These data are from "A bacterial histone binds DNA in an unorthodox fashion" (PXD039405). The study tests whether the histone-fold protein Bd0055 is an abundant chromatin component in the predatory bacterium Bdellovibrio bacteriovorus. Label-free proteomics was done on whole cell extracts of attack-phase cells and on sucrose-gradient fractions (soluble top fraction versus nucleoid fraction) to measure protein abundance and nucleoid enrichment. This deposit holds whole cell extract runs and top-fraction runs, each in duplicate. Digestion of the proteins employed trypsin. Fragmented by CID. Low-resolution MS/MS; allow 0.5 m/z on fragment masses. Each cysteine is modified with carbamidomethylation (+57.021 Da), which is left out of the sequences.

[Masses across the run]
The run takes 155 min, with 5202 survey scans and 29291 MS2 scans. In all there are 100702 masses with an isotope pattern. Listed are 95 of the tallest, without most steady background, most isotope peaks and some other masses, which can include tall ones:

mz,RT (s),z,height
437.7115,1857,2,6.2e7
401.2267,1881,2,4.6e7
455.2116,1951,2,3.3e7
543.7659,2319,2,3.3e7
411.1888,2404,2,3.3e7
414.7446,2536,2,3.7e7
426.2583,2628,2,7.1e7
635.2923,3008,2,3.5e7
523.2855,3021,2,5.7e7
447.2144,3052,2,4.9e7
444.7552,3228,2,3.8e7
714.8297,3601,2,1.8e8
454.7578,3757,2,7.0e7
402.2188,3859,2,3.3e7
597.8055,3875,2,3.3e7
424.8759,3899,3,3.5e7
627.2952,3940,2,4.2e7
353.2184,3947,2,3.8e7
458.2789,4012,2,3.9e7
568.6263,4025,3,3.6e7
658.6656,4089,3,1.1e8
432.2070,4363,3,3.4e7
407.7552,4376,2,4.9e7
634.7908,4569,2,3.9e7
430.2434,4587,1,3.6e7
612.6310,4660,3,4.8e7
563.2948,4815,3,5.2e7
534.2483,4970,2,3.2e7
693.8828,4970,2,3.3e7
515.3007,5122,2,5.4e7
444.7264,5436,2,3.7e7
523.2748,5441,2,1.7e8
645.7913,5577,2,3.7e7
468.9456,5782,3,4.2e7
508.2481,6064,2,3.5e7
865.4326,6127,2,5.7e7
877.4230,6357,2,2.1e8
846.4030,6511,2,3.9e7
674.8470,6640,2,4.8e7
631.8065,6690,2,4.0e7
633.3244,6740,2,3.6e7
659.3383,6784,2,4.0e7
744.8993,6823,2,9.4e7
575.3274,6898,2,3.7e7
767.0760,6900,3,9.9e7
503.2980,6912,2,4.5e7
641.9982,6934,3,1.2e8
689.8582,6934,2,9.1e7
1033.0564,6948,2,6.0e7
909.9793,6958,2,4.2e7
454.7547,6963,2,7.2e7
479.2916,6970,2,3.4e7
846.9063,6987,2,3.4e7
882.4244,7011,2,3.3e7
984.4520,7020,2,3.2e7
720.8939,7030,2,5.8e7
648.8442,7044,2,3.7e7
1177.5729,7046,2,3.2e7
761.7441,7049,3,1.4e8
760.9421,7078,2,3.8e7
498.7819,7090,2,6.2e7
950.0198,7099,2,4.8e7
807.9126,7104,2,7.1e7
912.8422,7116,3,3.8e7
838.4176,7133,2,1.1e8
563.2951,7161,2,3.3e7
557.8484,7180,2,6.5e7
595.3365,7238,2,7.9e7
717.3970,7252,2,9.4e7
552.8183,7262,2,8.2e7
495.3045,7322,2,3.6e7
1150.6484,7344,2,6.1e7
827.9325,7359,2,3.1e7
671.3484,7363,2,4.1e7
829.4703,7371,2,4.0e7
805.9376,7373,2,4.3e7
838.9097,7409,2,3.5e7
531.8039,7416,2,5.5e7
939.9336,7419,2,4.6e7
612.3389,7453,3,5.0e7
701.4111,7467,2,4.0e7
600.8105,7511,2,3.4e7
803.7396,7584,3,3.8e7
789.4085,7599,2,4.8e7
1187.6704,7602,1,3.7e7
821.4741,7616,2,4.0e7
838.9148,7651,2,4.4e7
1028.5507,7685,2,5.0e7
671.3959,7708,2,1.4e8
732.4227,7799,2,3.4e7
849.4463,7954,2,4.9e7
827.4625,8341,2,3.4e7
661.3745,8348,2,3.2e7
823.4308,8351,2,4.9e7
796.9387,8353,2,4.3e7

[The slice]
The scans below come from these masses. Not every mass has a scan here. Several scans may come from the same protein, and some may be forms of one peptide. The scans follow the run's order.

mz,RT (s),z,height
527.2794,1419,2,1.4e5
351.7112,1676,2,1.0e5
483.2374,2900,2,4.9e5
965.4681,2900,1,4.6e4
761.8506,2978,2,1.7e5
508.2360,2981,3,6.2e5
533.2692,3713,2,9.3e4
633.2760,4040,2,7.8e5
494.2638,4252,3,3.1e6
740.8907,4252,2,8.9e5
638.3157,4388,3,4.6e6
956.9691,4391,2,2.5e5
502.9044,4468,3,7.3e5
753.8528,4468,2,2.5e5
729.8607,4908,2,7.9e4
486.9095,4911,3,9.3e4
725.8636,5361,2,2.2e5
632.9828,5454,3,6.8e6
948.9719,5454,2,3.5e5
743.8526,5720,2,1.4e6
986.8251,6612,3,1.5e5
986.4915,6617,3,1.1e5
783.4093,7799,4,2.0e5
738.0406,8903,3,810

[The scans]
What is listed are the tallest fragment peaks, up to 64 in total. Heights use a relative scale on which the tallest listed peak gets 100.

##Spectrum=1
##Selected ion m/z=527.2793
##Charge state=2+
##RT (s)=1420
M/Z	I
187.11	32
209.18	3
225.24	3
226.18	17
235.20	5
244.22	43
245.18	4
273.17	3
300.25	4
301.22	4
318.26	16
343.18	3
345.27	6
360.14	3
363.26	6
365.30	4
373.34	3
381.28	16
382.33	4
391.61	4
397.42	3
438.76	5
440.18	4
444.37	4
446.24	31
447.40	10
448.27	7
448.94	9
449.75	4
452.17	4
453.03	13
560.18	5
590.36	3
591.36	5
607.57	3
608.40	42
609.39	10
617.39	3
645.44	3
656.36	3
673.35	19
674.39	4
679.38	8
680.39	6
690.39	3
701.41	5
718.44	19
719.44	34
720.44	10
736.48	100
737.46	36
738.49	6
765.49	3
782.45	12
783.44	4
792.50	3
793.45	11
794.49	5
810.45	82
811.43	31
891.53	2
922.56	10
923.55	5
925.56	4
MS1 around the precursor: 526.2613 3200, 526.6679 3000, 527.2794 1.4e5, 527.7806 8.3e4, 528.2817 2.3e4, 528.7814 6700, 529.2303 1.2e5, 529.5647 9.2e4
Labelled peaks:
244.22,y2
381.28,y3
608.40,y5
736.48,y6
318.26,b2
446.24,b3
673.35,b5
810.45,b6
226.18,y2-18
363.26,y3-18
590.36,y5-18
591.36,y5-17
718.44,y6-18
719.44,y6-17
300.25,b2-18
301.22,b2-17
656.36,b5-17
792.50,b6-18
793.45,b6-17
782.45,a6
382.33,y3 iso1
447.40,b3 iso1
609.39,y5 iso1
674.39,b5 iso1
720.44,y6-17 iso1
737.46,y6 iso1
794.49,b6-17 iso1
811.43,b6 iso1
Assignment: [+42.0106]-M[+15.9949]KQNLHPK
Est. probability: 70%
Next best: [+42.0106]-M[+15.9949]KQNIHPK [20%]; M[+15.9949]K[+42.0106]QNLHPK [5%]

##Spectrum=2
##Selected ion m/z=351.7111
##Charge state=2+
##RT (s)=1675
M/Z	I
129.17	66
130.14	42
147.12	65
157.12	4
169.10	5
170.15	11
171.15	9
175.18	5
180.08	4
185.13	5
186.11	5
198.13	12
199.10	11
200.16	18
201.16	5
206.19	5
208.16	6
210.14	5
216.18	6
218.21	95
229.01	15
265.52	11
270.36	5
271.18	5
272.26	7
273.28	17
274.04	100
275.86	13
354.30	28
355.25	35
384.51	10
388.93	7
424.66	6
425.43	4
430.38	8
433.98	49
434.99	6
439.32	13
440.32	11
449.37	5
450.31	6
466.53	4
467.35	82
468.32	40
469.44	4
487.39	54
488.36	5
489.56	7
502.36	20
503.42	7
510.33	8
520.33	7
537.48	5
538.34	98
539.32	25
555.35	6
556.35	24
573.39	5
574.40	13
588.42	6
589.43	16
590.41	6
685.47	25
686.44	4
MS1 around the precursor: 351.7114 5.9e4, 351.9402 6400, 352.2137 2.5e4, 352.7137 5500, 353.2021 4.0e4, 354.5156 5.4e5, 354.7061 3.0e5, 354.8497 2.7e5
Labelled peaks:
147.12,y1
218.21,y2
430.38,y4
487.39,y5
574.40,y6
216.18,b2
273.28,b3
556.35,b6
129.17,y1-18
200.16,y2-18
198.13,b2-18
354.30,b4-18
355.25,b4-17
467.35,b5-18
538.34,b6-18
488.36,y5 iso1
Assignment: QSGVLAK
Est. probability: 99%

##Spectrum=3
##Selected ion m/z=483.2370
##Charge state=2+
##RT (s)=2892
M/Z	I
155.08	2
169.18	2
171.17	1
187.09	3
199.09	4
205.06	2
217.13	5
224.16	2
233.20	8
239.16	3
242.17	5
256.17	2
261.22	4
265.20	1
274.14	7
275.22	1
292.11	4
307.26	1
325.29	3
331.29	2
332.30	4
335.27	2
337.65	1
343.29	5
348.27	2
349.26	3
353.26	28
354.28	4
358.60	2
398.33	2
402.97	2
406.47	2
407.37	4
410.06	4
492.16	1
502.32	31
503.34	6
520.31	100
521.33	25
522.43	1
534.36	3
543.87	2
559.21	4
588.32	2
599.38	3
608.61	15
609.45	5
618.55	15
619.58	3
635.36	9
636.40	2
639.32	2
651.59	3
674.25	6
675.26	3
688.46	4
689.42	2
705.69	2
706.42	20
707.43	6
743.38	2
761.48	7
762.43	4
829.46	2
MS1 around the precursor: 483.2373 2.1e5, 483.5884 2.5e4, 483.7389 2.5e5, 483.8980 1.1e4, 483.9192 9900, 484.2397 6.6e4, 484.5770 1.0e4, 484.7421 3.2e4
Labelled peaks:
205.06,y2
292.11,y3
349.26,y4
559.21,y6
239.16,b2
407.37,b4
520.31,b5
674.25,b7
761.48,b8
187.09,y2-18
274.14,y3-18
502.32,b5-18
599.38,b6-18
503.34,b5-18 iso1
521.33,b5 iso1
675.26,b7 iso1
762.43,b8 iso1
Assignment: HTPALPGSEG
Est. probability: 85%
Next best: something unlisted [15%]

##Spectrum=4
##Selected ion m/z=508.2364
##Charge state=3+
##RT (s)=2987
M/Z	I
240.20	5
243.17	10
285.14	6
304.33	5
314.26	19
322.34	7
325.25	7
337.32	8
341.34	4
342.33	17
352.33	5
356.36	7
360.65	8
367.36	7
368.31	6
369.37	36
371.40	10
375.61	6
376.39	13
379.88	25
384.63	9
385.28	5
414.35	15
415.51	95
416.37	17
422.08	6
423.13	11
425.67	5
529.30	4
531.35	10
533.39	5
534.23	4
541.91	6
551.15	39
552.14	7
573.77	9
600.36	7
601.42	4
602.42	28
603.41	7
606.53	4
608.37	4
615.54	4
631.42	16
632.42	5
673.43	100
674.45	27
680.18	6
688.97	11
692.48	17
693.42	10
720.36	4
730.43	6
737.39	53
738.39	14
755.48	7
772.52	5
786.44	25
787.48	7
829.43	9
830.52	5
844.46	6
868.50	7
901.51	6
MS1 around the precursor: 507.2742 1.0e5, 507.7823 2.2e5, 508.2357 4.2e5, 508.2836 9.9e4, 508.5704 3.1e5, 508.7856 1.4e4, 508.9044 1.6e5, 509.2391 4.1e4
Labelled peaks:
423.13,y3
737.39,y5
673.43,b6
337.32,b6^2+
786.44,b7
615.54,b10^2+
688.97,b11^2+
533.39,y4-18
720.36,y5-17
531.35,y8-18^2+
240.20,b2-18
369.37,y5^2+ or b3-18
551.15,y4 or b9^2+
674.45,b6 iso1
738.39,y5 iso1
787.48,b7 iso1
Assignment: TREGNDLWQEM[+15.9949]K
Est. probability: 99%

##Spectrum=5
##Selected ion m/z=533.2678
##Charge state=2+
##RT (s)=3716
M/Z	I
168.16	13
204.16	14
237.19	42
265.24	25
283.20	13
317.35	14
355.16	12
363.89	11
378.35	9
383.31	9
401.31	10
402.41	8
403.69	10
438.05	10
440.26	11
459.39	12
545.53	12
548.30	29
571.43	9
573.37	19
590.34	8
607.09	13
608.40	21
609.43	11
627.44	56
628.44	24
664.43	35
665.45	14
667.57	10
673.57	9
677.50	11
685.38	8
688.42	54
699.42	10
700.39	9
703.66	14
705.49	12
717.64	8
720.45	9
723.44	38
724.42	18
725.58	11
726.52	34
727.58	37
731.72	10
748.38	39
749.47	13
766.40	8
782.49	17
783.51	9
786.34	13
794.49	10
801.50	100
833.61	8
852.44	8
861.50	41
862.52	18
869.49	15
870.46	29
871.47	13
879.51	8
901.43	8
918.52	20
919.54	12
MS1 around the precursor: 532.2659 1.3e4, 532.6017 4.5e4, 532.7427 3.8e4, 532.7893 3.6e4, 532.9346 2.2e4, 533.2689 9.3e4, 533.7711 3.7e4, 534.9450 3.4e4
Labelled peaks:
459.39,y4
573.37,y5
688.42,y6
801.50,y7
401.31,y7^2+
265.24,b2
378.35,b3
664.43,b6
590.34,b5-17
237.19,a2
665.45,b6 iso1
Assignment: TYLDNGINR
Est. probability: 98%

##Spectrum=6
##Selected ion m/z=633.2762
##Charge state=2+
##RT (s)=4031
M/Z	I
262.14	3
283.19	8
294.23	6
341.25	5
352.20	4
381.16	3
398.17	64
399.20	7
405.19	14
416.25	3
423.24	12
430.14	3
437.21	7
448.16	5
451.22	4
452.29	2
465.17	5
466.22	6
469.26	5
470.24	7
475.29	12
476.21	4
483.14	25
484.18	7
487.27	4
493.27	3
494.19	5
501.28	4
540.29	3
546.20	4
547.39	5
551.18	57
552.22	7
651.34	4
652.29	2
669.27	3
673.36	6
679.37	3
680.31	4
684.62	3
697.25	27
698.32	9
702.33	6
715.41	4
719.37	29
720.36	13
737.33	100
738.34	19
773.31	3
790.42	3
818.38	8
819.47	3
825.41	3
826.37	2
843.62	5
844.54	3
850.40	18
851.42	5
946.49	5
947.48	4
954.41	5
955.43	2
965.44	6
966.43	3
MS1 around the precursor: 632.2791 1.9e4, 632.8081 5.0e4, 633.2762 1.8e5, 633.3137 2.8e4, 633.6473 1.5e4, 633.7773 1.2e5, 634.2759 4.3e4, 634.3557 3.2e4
Against scan 4, this peptide measures about 257.15 Da lighter. The peaks in common include that scan's y3 and y5. Moved by the same mass: scan 4's b6 to 416.25 (b4 here).
Labelled peaks:
294.23,y2
423.24,y3
551.18,y4
737.33,y5
850.40,y6
965.44,y7
483.14,y7^2+
416.25,b4
715.41,b6
405.19,y3-18
719.37,y5-18
283.19,b3-18
398.17,b4-18
697.25,b6-18
825.41,b7-18
954.41,b8-18
552.22,y4 iso1
720.36,y5-18 iso1
738.34,y5 iso1
851.42,y6 iso1
966.43,y7 iso1
Assignment: EGNDLWQEM[+15.9949]K
Est. probability: 99%

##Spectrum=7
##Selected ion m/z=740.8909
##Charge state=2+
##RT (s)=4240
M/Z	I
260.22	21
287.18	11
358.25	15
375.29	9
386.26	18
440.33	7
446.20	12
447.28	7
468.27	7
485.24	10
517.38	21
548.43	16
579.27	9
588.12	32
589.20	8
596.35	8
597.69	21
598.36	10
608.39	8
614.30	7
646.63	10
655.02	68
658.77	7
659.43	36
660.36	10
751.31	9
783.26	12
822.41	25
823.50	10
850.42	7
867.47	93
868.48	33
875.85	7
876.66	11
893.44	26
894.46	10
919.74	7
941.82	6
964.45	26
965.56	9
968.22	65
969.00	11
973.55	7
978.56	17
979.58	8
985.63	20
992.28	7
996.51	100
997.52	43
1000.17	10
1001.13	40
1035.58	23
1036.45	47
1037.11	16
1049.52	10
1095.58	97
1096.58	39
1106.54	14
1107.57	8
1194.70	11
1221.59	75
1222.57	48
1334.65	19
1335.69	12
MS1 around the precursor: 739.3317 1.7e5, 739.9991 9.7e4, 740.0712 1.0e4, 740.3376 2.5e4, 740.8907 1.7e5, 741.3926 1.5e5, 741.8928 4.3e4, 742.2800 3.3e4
Labelled peaks:
260.22,y2
375.29,y3
446.20,y4
517.38,y5
659.43,y7
867.47,y9
996.51,y10
1095.58,y11
548.43,y11^2+
1194.70,y12
655.02,y13^2+
287.18,b3
386.26,b4
485.24,b5
614.30,b6
751.31,b7
822.41,b8
893.44,b9
964.45,b10
1035.58,b11
1106.54,b12
1221.59,b13
1334.65,b14
850.42,y9-17
978.56,y10-18
468.27,b5-17
596.35,b6-18
358.25,a4
660.36,y7 iso1
823.50,b8 iso1
868.48,y9 iso1
894.46,b9 iso1
965.56,b10 iso1
997.52,y10 iso1
1096.58,y11 iso1
1107.57,b12 iso1
1222.57,b13 iso1
1335.69,b14 iso1
Assignment: TANVVEHAAAAADLK
Est. probability: 99%

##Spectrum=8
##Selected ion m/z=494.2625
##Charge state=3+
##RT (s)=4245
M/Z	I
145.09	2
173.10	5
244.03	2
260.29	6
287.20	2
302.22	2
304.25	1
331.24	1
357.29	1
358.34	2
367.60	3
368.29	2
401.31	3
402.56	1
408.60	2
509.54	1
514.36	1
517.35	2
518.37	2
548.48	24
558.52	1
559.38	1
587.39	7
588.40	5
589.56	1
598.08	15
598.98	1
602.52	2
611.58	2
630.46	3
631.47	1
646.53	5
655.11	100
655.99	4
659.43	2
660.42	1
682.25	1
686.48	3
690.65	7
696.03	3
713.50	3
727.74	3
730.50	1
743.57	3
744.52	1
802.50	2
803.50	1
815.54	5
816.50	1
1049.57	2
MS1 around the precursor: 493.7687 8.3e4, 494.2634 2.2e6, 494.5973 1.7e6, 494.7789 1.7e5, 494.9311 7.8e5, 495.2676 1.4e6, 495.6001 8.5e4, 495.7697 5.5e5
Same neutral mass as scan 7, at another charge and at about the same time. Shared peaks include that scan's y2, y5, y7, y11^2+ and y13^2+.
Labelled peaks:
260.29,y2
517.35,y5
659.43,y7
730.50,y8
548.48,y11^2+
598.08,y12^2+
655.11,y13^2+
690.65,y14^2+
173.10,b2
518.37,b11^2+
713.50,y8-17
660.42,y7 iso1
Assignment: TANVVEHAAAAADLK
Est. probability: 99%

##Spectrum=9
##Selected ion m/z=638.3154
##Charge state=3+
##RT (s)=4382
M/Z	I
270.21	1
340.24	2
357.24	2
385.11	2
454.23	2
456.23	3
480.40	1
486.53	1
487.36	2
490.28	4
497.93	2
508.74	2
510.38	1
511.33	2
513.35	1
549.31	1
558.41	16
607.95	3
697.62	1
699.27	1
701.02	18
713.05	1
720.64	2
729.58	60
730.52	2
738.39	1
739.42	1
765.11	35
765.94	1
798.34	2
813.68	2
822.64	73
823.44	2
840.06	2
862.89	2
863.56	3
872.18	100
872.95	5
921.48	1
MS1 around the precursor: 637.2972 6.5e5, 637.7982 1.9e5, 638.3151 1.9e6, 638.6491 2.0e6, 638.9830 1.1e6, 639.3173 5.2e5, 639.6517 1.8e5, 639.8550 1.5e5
Labelled peaks:
490.28,y5
558.41,y11^2+
607.95,y12^2+
701.02,y13^2+
729.58,y14^2+
765.11,y15^2+
822.64,y16^2+
872.18,y17^2+
456.23,b5
798.34,b8
357.24,a4
Assignment: AVVDAGWVGHGM[+15.9949]QVGQTGK
Est. probability: 99%

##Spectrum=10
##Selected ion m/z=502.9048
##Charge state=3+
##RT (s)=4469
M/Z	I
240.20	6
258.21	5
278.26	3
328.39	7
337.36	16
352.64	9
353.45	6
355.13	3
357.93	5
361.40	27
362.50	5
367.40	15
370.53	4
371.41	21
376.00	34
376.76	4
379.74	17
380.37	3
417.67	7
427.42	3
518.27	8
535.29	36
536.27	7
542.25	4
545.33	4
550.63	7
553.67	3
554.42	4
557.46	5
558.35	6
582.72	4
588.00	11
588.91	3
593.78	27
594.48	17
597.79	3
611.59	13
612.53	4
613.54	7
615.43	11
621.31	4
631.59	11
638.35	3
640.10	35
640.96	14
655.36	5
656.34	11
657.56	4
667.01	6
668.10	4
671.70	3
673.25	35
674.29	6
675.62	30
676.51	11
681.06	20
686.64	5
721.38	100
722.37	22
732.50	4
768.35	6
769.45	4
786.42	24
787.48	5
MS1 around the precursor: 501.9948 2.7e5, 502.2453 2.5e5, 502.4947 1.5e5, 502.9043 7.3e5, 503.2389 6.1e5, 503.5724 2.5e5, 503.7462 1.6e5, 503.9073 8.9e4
Against scan 4, this peptide measures about 15.99 Da lighter. The peaks in common include that scan's b6, b6^2+, b7 and b10^2+. Moved by the same mass, divided by the ion's charge: scan 4's b11^2+ to 681.06, y5 to 721.38.
Labelled peaks:
278.26,y2
535.29,y4
721.38,y5
361.40,y5^2+
258.21,b2
558.35,b5
673.25,b6
337.36,b6^2+
786.42,b7
615.43,b10^2+
681.06,b11^2+
518.27,y4-17
240.20,b2-18
536.27,y4 iso1
674.29,b6 iso1
722.37,y5 iso1
787.48,b7 iso1
Assignment: TREGNDLWQEMK
Est. probability: 99%

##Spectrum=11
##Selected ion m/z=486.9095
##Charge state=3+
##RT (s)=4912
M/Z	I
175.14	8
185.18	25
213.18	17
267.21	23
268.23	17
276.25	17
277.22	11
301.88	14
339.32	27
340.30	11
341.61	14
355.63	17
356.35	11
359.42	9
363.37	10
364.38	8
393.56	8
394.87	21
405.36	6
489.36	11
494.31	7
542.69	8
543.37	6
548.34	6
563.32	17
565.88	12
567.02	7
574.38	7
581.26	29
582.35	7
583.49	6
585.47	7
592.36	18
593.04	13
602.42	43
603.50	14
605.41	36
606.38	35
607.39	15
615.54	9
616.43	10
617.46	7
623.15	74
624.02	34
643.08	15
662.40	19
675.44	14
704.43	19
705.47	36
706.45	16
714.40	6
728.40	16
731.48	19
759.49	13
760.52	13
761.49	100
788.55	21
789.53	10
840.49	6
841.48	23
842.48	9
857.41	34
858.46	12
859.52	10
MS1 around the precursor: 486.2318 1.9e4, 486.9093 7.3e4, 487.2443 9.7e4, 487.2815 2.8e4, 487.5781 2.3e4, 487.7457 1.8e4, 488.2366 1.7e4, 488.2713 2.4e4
Labelled peaks:
175.14,y1
276.25,y2
489.36,y4
602.42,y5
301.88,y5^2+
731.48,y6
494.31,b5
581.26,b6
728.40,b7
857.41,b8
542.69,b10^2+
592.36,b11^2+
643.08,b12^2+
585.47,y5-17
714.40,y6-17
563.32,b6-18
582.35,b6 iso1
603.50,y5 iso1
858.46,b8 iso1
Assignment: HAPMGSFEINVTR
Est. probability: 99%

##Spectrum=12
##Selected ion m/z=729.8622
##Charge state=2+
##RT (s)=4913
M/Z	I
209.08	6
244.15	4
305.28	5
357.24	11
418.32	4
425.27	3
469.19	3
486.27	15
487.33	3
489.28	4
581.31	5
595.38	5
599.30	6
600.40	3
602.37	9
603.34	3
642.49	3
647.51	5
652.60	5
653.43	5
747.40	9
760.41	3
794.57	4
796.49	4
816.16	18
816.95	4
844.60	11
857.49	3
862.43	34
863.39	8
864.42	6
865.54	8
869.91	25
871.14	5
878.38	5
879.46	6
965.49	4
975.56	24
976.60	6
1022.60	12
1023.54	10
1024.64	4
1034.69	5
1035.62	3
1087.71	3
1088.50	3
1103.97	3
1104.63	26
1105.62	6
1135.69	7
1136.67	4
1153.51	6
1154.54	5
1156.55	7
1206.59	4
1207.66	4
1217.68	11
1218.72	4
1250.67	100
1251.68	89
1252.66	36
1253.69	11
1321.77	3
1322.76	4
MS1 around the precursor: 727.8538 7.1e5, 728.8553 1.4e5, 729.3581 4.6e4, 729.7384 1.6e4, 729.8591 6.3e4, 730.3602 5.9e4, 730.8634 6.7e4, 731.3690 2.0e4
Same neutral mass as scan 11, at another charge and at about the same time. Shared peaks include scan 11's b6, b8, y4 and y5.
Labelled peaks:
489.28,y4
602.37,y5
878.38,y7
965.49,y8
1022.60,y9
1153.51,y10
1250.67,y11
1321.77,y12
209.08,b2
581.31,b6
857.49,b8
1135.69,y10-18
357.24,y3-18 or y6-18^2+
603.34,y5 iso1
1023.54,y9 iso1
1154.54,y10 iso1
1251.68,y11 iso1
Assignment: HAPMGSFEINVTR
Est. probability: 99%

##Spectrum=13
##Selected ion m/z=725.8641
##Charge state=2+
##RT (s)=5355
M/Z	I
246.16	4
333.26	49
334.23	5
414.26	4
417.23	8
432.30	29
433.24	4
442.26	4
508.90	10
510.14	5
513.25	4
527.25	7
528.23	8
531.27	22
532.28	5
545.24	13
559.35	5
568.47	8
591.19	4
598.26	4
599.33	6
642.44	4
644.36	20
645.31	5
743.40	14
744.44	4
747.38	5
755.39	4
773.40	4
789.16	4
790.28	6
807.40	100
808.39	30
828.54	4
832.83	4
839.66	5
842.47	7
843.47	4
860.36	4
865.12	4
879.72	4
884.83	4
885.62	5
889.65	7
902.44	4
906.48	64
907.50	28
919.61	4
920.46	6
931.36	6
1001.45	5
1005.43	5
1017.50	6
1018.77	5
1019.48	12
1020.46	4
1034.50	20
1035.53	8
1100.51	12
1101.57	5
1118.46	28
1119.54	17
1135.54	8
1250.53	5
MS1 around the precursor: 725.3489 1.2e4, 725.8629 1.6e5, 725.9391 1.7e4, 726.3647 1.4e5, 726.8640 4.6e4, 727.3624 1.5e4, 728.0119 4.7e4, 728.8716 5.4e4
Labelled peaks:
246.16,y2
333.26,y3
432.30,y4
531.27,y5
807.40,y7
906.48,y8
1034.50,y9
1135.54,y10
568.47,y10^2+
1250.53,y11
417.23,b4
545.24,b5
644.36,b6
773.40,b7
920.46,b8
1019.48,b9
1118.46,b10
414.26,y4-18
513.25,y5-18
790.28,y7-17
1017.50,y9-17
508.90,y9-18^2+
527.25,b5-18
528.23,b5-17
755.39,b7-18
902.44,b8-18
1001.45,b9-18
1100.51,b10-18
433.24,y4 iso1
532.28,y5 iso1
645.31,b6 iso1
808.39,y7 iso1
907.50,y8 iso1
1020.46,b9 iso1
1035.53,y9 iso1
1119.54,b10 iso1
Assignment: LSDTQVEM[+15.9949]VVSAR
Est. probability: 99%

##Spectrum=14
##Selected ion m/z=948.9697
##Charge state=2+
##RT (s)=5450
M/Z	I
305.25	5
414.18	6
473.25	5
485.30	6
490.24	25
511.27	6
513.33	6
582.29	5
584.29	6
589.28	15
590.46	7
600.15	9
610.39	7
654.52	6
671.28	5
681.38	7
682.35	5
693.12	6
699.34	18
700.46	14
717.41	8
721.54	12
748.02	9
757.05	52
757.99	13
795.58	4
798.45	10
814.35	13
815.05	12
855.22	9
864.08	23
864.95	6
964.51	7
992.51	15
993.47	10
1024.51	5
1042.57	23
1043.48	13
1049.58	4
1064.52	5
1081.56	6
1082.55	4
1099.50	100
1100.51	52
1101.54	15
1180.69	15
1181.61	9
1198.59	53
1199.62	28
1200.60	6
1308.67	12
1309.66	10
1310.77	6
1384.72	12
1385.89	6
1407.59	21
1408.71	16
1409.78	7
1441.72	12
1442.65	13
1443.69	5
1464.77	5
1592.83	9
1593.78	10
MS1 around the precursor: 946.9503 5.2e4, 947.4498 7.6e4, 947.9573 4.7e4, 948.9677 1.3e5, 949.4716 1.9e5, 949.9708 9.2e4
Relative to scan 9, this peptide measures about 16.00 Da lighter. Recurring here: scan 9's b8 and y5. Shifted by that mass, divided by the ion's charge: that scan's y12^2+ to 600.15, y13^2+ to 693.12, y14^2+ to 721.54, y15^2+ to 757.05, y16^2+ to 814.35.
Labelled peaks:
305.25,y3
490.24,y5
589.28,y6
717.41,y7
1042.57,y10
1099.50,y11
1198.59,y12
600.15,y12^2+
1384.72,y13
693.12,y13^2+
1441.72,y14
721.54,y14^2+
757.05,y15^2+
814.35,y16^2+
864.08,y17^2+
513.33,b6
699.34,b7
798.45,b8
992.51,b10
1049.58,b11
1308.67,b13
1407.59,b14
1464.77,b15
1592.83,b16
473.25,y5-17
1024.51,y10-18
1081.56,y11-18
748.02,y15-18^2+
681.38,b7-18
485.30,a6
671.28,a7
964.51,a10
1180.69,b12 or y12-18
590.46,y6 iso1
993.47,b10 iso1
1043.48,y10 iso1
1100.51,y11 iso1
1199.62,y12 iso1
1309.66,b13 iso1
1385.89,y13 iso1
1408.71,b14 iso1
1442.65,y14 iso1
1593.78,b16 iso1
Assignment: AVVDAGWVGHGMQVGQTGK
Est. probability: 99%

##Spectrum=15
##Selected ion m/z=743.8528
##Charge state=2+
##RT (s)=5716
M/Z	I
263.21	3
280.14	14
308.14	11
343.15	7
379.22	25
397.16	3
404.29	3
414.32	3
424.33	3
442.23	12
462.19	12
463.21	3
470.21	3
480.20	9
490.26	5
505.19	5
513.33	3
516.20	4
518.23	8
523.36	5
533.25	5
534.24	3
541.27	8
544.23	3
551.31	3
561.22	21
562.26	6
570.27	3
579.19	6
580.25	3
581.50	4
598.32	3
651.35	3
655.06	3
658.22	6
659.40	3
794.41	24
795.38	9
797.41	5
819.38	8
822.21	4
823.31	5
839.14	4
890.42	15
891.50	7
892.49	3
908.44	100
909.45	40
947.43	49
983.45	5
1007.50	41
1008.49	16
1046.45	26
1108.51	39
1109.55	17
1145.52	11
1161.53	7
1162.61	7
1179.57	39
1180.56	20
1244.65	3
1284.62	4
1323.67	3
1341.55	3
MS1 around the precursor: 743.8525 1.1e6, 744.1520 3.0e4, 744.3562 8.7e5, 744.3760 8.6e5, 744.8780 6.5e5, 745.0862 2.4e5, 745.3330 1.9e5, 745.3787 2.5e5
Labelled peaks:
404.29,y4
518.23,y5
794.41,y7
908.44,y8
1007.50,y9
1108.51,y10
1179.57,y11
308.14,b2
379.22,b3
480.20,b4
579.19,b5
890.42,y8-18
1161.53,y11-18
462.19,b4-18
561.22,b5-18
823.31,b7-17
1323.67,b12-17
280.14,a2
551.31,a5
463.21,b4-18 iso1
795.38,y7 iso1
909.45,y8 iso1
1008.49,y9 iso1
1109.55,y10 iso1
1180.56,y11 iso1
Assignment: CFATVNFENSAVK
Est. probability: 99%

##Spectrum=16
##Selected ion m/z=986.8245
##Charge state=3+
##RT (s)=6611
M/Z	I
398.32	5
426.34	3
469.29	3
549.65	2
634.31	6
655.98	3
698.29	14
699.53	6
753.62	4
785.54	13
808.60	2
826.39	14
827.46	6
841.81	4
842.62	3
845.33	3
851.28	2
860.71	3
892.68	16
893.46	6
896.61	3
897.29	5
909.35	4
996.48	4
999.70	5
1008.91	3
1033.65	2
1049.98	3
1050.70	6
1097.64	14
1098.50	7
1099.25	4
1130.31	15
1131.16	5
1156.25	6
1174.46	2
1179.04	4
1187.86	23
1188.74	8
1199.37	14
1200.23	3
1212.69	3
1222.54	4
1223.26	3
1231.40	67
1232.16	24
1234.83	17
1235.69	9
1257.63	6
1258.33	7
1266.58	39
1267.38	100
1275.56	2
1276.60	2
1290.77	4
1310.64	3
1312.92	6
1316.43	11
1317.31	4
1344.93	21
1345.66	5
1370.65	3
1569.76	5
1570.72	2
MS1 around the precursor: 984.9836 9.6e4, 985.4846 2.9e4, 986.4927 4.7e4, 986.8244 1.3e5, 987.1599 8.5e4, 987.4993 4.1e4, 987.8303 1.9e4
Labelled peaks:
698.29,y6
826.39,y7
996.48,y9
1097.64,y10
1310.64,y12
655.98,y12^2+
1569.76,y15
785.54,y15^2+
892.68,y17^2+
999.70,y19^2+
1049.98,y20^2+
1130.31,y21^2+
1187.86,y22^2+
1231.40,y23^2+
1266.58,y24^2+
1316.43,y25^2+
1344.93,y26^2+
426.34,b5
1174.46,b12
1275.56,b13
827.46,y7 iso1
1098.50,y10 iso1
1570.72,y15 iso1
Assignment: LGVGVASDCTTLTISGDNVTAVKPM[+15.9949]YSGK isolated at M+1
Est. probability: 98%

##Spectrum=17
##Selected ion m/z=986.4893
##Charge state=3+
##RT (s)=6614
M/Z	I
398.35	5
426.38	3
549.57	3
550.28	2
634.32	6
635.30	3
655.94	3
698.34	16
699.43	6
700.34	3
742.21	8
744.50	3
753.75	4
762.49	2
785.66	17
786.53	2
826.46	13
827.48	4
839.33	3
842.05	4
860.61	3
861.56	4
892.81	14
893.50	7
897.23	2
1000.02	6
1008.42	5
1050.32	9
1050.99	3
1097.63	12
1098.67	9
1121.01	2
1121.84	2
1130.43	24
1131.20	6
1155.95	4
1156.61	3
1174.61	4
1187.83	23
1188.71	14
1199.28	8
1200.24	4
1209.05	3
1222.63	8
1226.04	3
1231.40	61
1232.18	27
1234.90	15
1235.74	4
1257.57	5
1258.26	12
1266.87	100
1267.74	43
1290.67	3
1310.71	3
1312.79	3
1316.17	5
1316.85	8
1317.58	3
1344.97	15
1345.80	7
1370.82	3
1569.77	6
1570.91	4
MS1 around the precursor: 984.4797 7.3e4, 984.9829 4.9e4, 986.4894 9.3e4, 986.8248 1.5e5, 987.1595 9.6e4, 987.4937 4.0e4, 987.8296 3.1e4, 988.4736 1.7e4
Labelled peaks:
698.34,y6
826.46,y7
1097.63,y10
1310.71,y12
655.94,y12^2+
742.21,y14^2+
1569.77,y15
785.66,y15^2+
842.05,y16^2+
892.81,y17^2+
1050.32,y20^2+
1187.83,y22^2+
1231.40,y23^2+
1266.87,y24^2+
1316.17,y25^2+
1344.97,y26^2+
426.38,b5
1174.61,b12
1156.61,b12-18
1370.82,b14-18
1130.43,y21^2+ or b23^2+
827.48,y7 iso1
1098.67,y10 iso1
1570.91,y15 iso1
Assignment: LGVGVASDCTTLTISGDNVTAVKPM[+15.9949]YSGK
Est. probability: 99%

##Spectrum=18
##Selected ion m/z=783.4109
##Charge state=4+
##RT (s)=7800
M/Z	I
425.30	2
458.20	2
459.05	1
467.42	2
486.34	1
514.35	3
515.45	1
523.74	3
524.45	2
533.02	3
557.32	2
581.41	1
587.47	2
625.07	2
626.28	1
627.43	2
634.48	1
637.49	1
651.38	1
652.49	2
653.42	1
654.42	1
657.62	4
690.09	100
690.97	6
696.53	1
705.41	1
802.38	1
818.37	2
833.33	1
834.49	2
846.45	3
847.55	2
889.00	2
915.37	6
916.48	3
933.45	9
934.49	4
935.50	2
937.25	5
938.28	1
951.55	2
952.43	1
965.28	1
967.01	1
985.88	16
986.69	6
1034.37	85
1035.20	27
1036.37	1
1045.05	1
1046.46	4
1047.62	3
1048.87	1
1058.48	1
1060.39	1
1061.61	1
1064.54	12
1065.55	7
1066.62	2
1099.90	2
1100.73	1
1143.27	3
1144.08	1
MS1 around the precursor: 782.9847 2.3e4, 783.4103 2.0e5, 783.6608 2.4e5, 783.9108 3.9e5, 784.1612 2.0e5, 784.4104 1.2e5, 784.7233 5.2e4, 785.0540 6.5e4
Labelled peaks: nothing assigned
Assignment: none found

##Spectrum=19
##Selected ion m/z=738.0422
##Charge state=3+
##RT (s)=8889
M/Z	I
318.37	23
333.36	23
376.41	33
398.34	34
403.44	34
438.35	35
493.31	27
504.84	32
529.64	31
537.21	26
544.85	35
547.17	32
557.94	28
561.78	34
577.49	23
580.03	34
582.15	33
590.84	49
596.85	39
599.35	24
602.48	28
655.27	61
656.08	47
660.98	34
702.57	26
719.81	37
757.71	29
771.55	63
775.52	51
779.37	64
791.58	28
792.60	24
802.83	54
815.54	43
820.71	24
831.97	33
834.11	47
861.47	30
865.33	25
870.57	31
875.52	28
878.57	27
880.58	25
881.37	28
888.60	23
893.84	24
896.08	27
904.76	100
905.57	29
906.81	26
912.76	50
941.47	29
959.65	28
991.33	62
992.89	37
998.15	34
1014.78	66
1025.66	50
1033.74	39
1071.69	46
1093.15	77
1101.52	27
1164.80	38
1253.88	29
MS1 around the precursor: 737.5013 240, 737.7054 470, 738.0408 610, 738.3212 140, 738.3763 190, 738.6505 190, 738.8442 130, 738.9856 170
Labelled peaks: nothing assigned
Assignment: unidentified

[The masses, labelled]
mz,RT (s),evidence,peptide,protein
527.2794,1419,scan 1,[+42.0106]-M[+15.9949]KQNLHPK (site uncertain),rpmE2
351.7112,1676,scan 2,QSGVLAK,atpD
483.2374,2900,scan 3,HTPALPGSEG,DUF4442 domain-containing protein (Q6MHG4)
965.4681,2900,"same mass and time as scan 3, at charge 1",HTPALPGSEG,DUF4442 domain-containing protein (Q6MHG4)
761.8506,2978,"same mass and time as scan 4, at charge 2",TREGNDLWQEM[+15.9949]K,atpD
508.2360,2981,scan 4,TREGNDLWQEM[+15.9949]K,atpD
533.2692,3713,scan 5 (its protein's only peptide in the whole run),TYLDNGINR,Heme chaperone HemW (A0A1Z3N425) (rests on one peptide)
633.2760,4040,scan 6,EGNDLWQEM[+15.9949]K,atpD
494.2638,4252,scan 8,TANVVEHAAAAADLK,etfA
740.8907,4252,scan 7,TANVVEHAAAAADLK,etfA
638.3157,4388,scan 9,AVVDAGWVGHGM[+15.9949]QVGQTGK,etfA
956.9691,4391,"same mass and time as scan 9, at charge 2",AVVDAGWVGHGM[+15.9949]QVGQTGK,etfA
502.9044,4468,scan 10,TREGNDLWQEMK,atpD
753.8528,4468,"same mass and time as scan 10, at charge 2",TREGNDLWQEMK,atpD
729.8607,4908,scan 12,HAPMGSFEINVTR,DUF4442 domain-containing protein (Q6MHG4)
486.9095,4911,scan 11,HAPMGSFEINVTR,DUF4442 domain-containing protein (Q6MHG4)
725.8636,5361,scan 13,LSDTQVEM[+15.9949]VVSAR,DUF4442 domain-containing protein (Q6MHG4)
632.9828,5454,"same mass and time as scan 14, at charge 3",AVVDAGWVGHGMQVGQTGK,etfA
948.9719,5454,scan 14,AVVDAGWVGHGMQVGQTGK,etfA
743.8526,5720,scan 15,CFATVNFENSAVK,etfA
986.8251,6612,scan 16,LGVGVASDCTTLTISGDNVTAVKPM[+15.9949]YSGK isolated at M+1,etfA
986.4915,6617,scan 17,LGVGVASDCTTLTISGDNVTAVKPM[+15.9949]YSGK,etfA
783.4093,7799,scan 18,unknown,-
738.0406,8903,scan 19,unknown,-

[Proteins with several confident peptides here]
- Scans 2, 4, 6 and 10: 3 peptides of ATP synthase subunit beta (atpD, Q6MGM7). These scans cover residues 189-207 of its 468 residues.
- Scans 3, 11, 12 and 13: 3 peptides of DUF4442 domain-containing protein (Bd3581, Q6MHG4). These scans cover residues 84-96, 126-138 and 202-211 of its 211 residues.
- Scans 7, 8, 9, 14, 15, 16 and 17: 4 peptides of Electron transfer flavoprotein subunit alpha (etfA, Q6MRQ3). These scans cover residues 108-149, 168-182 and 236-254 of its 322 residues.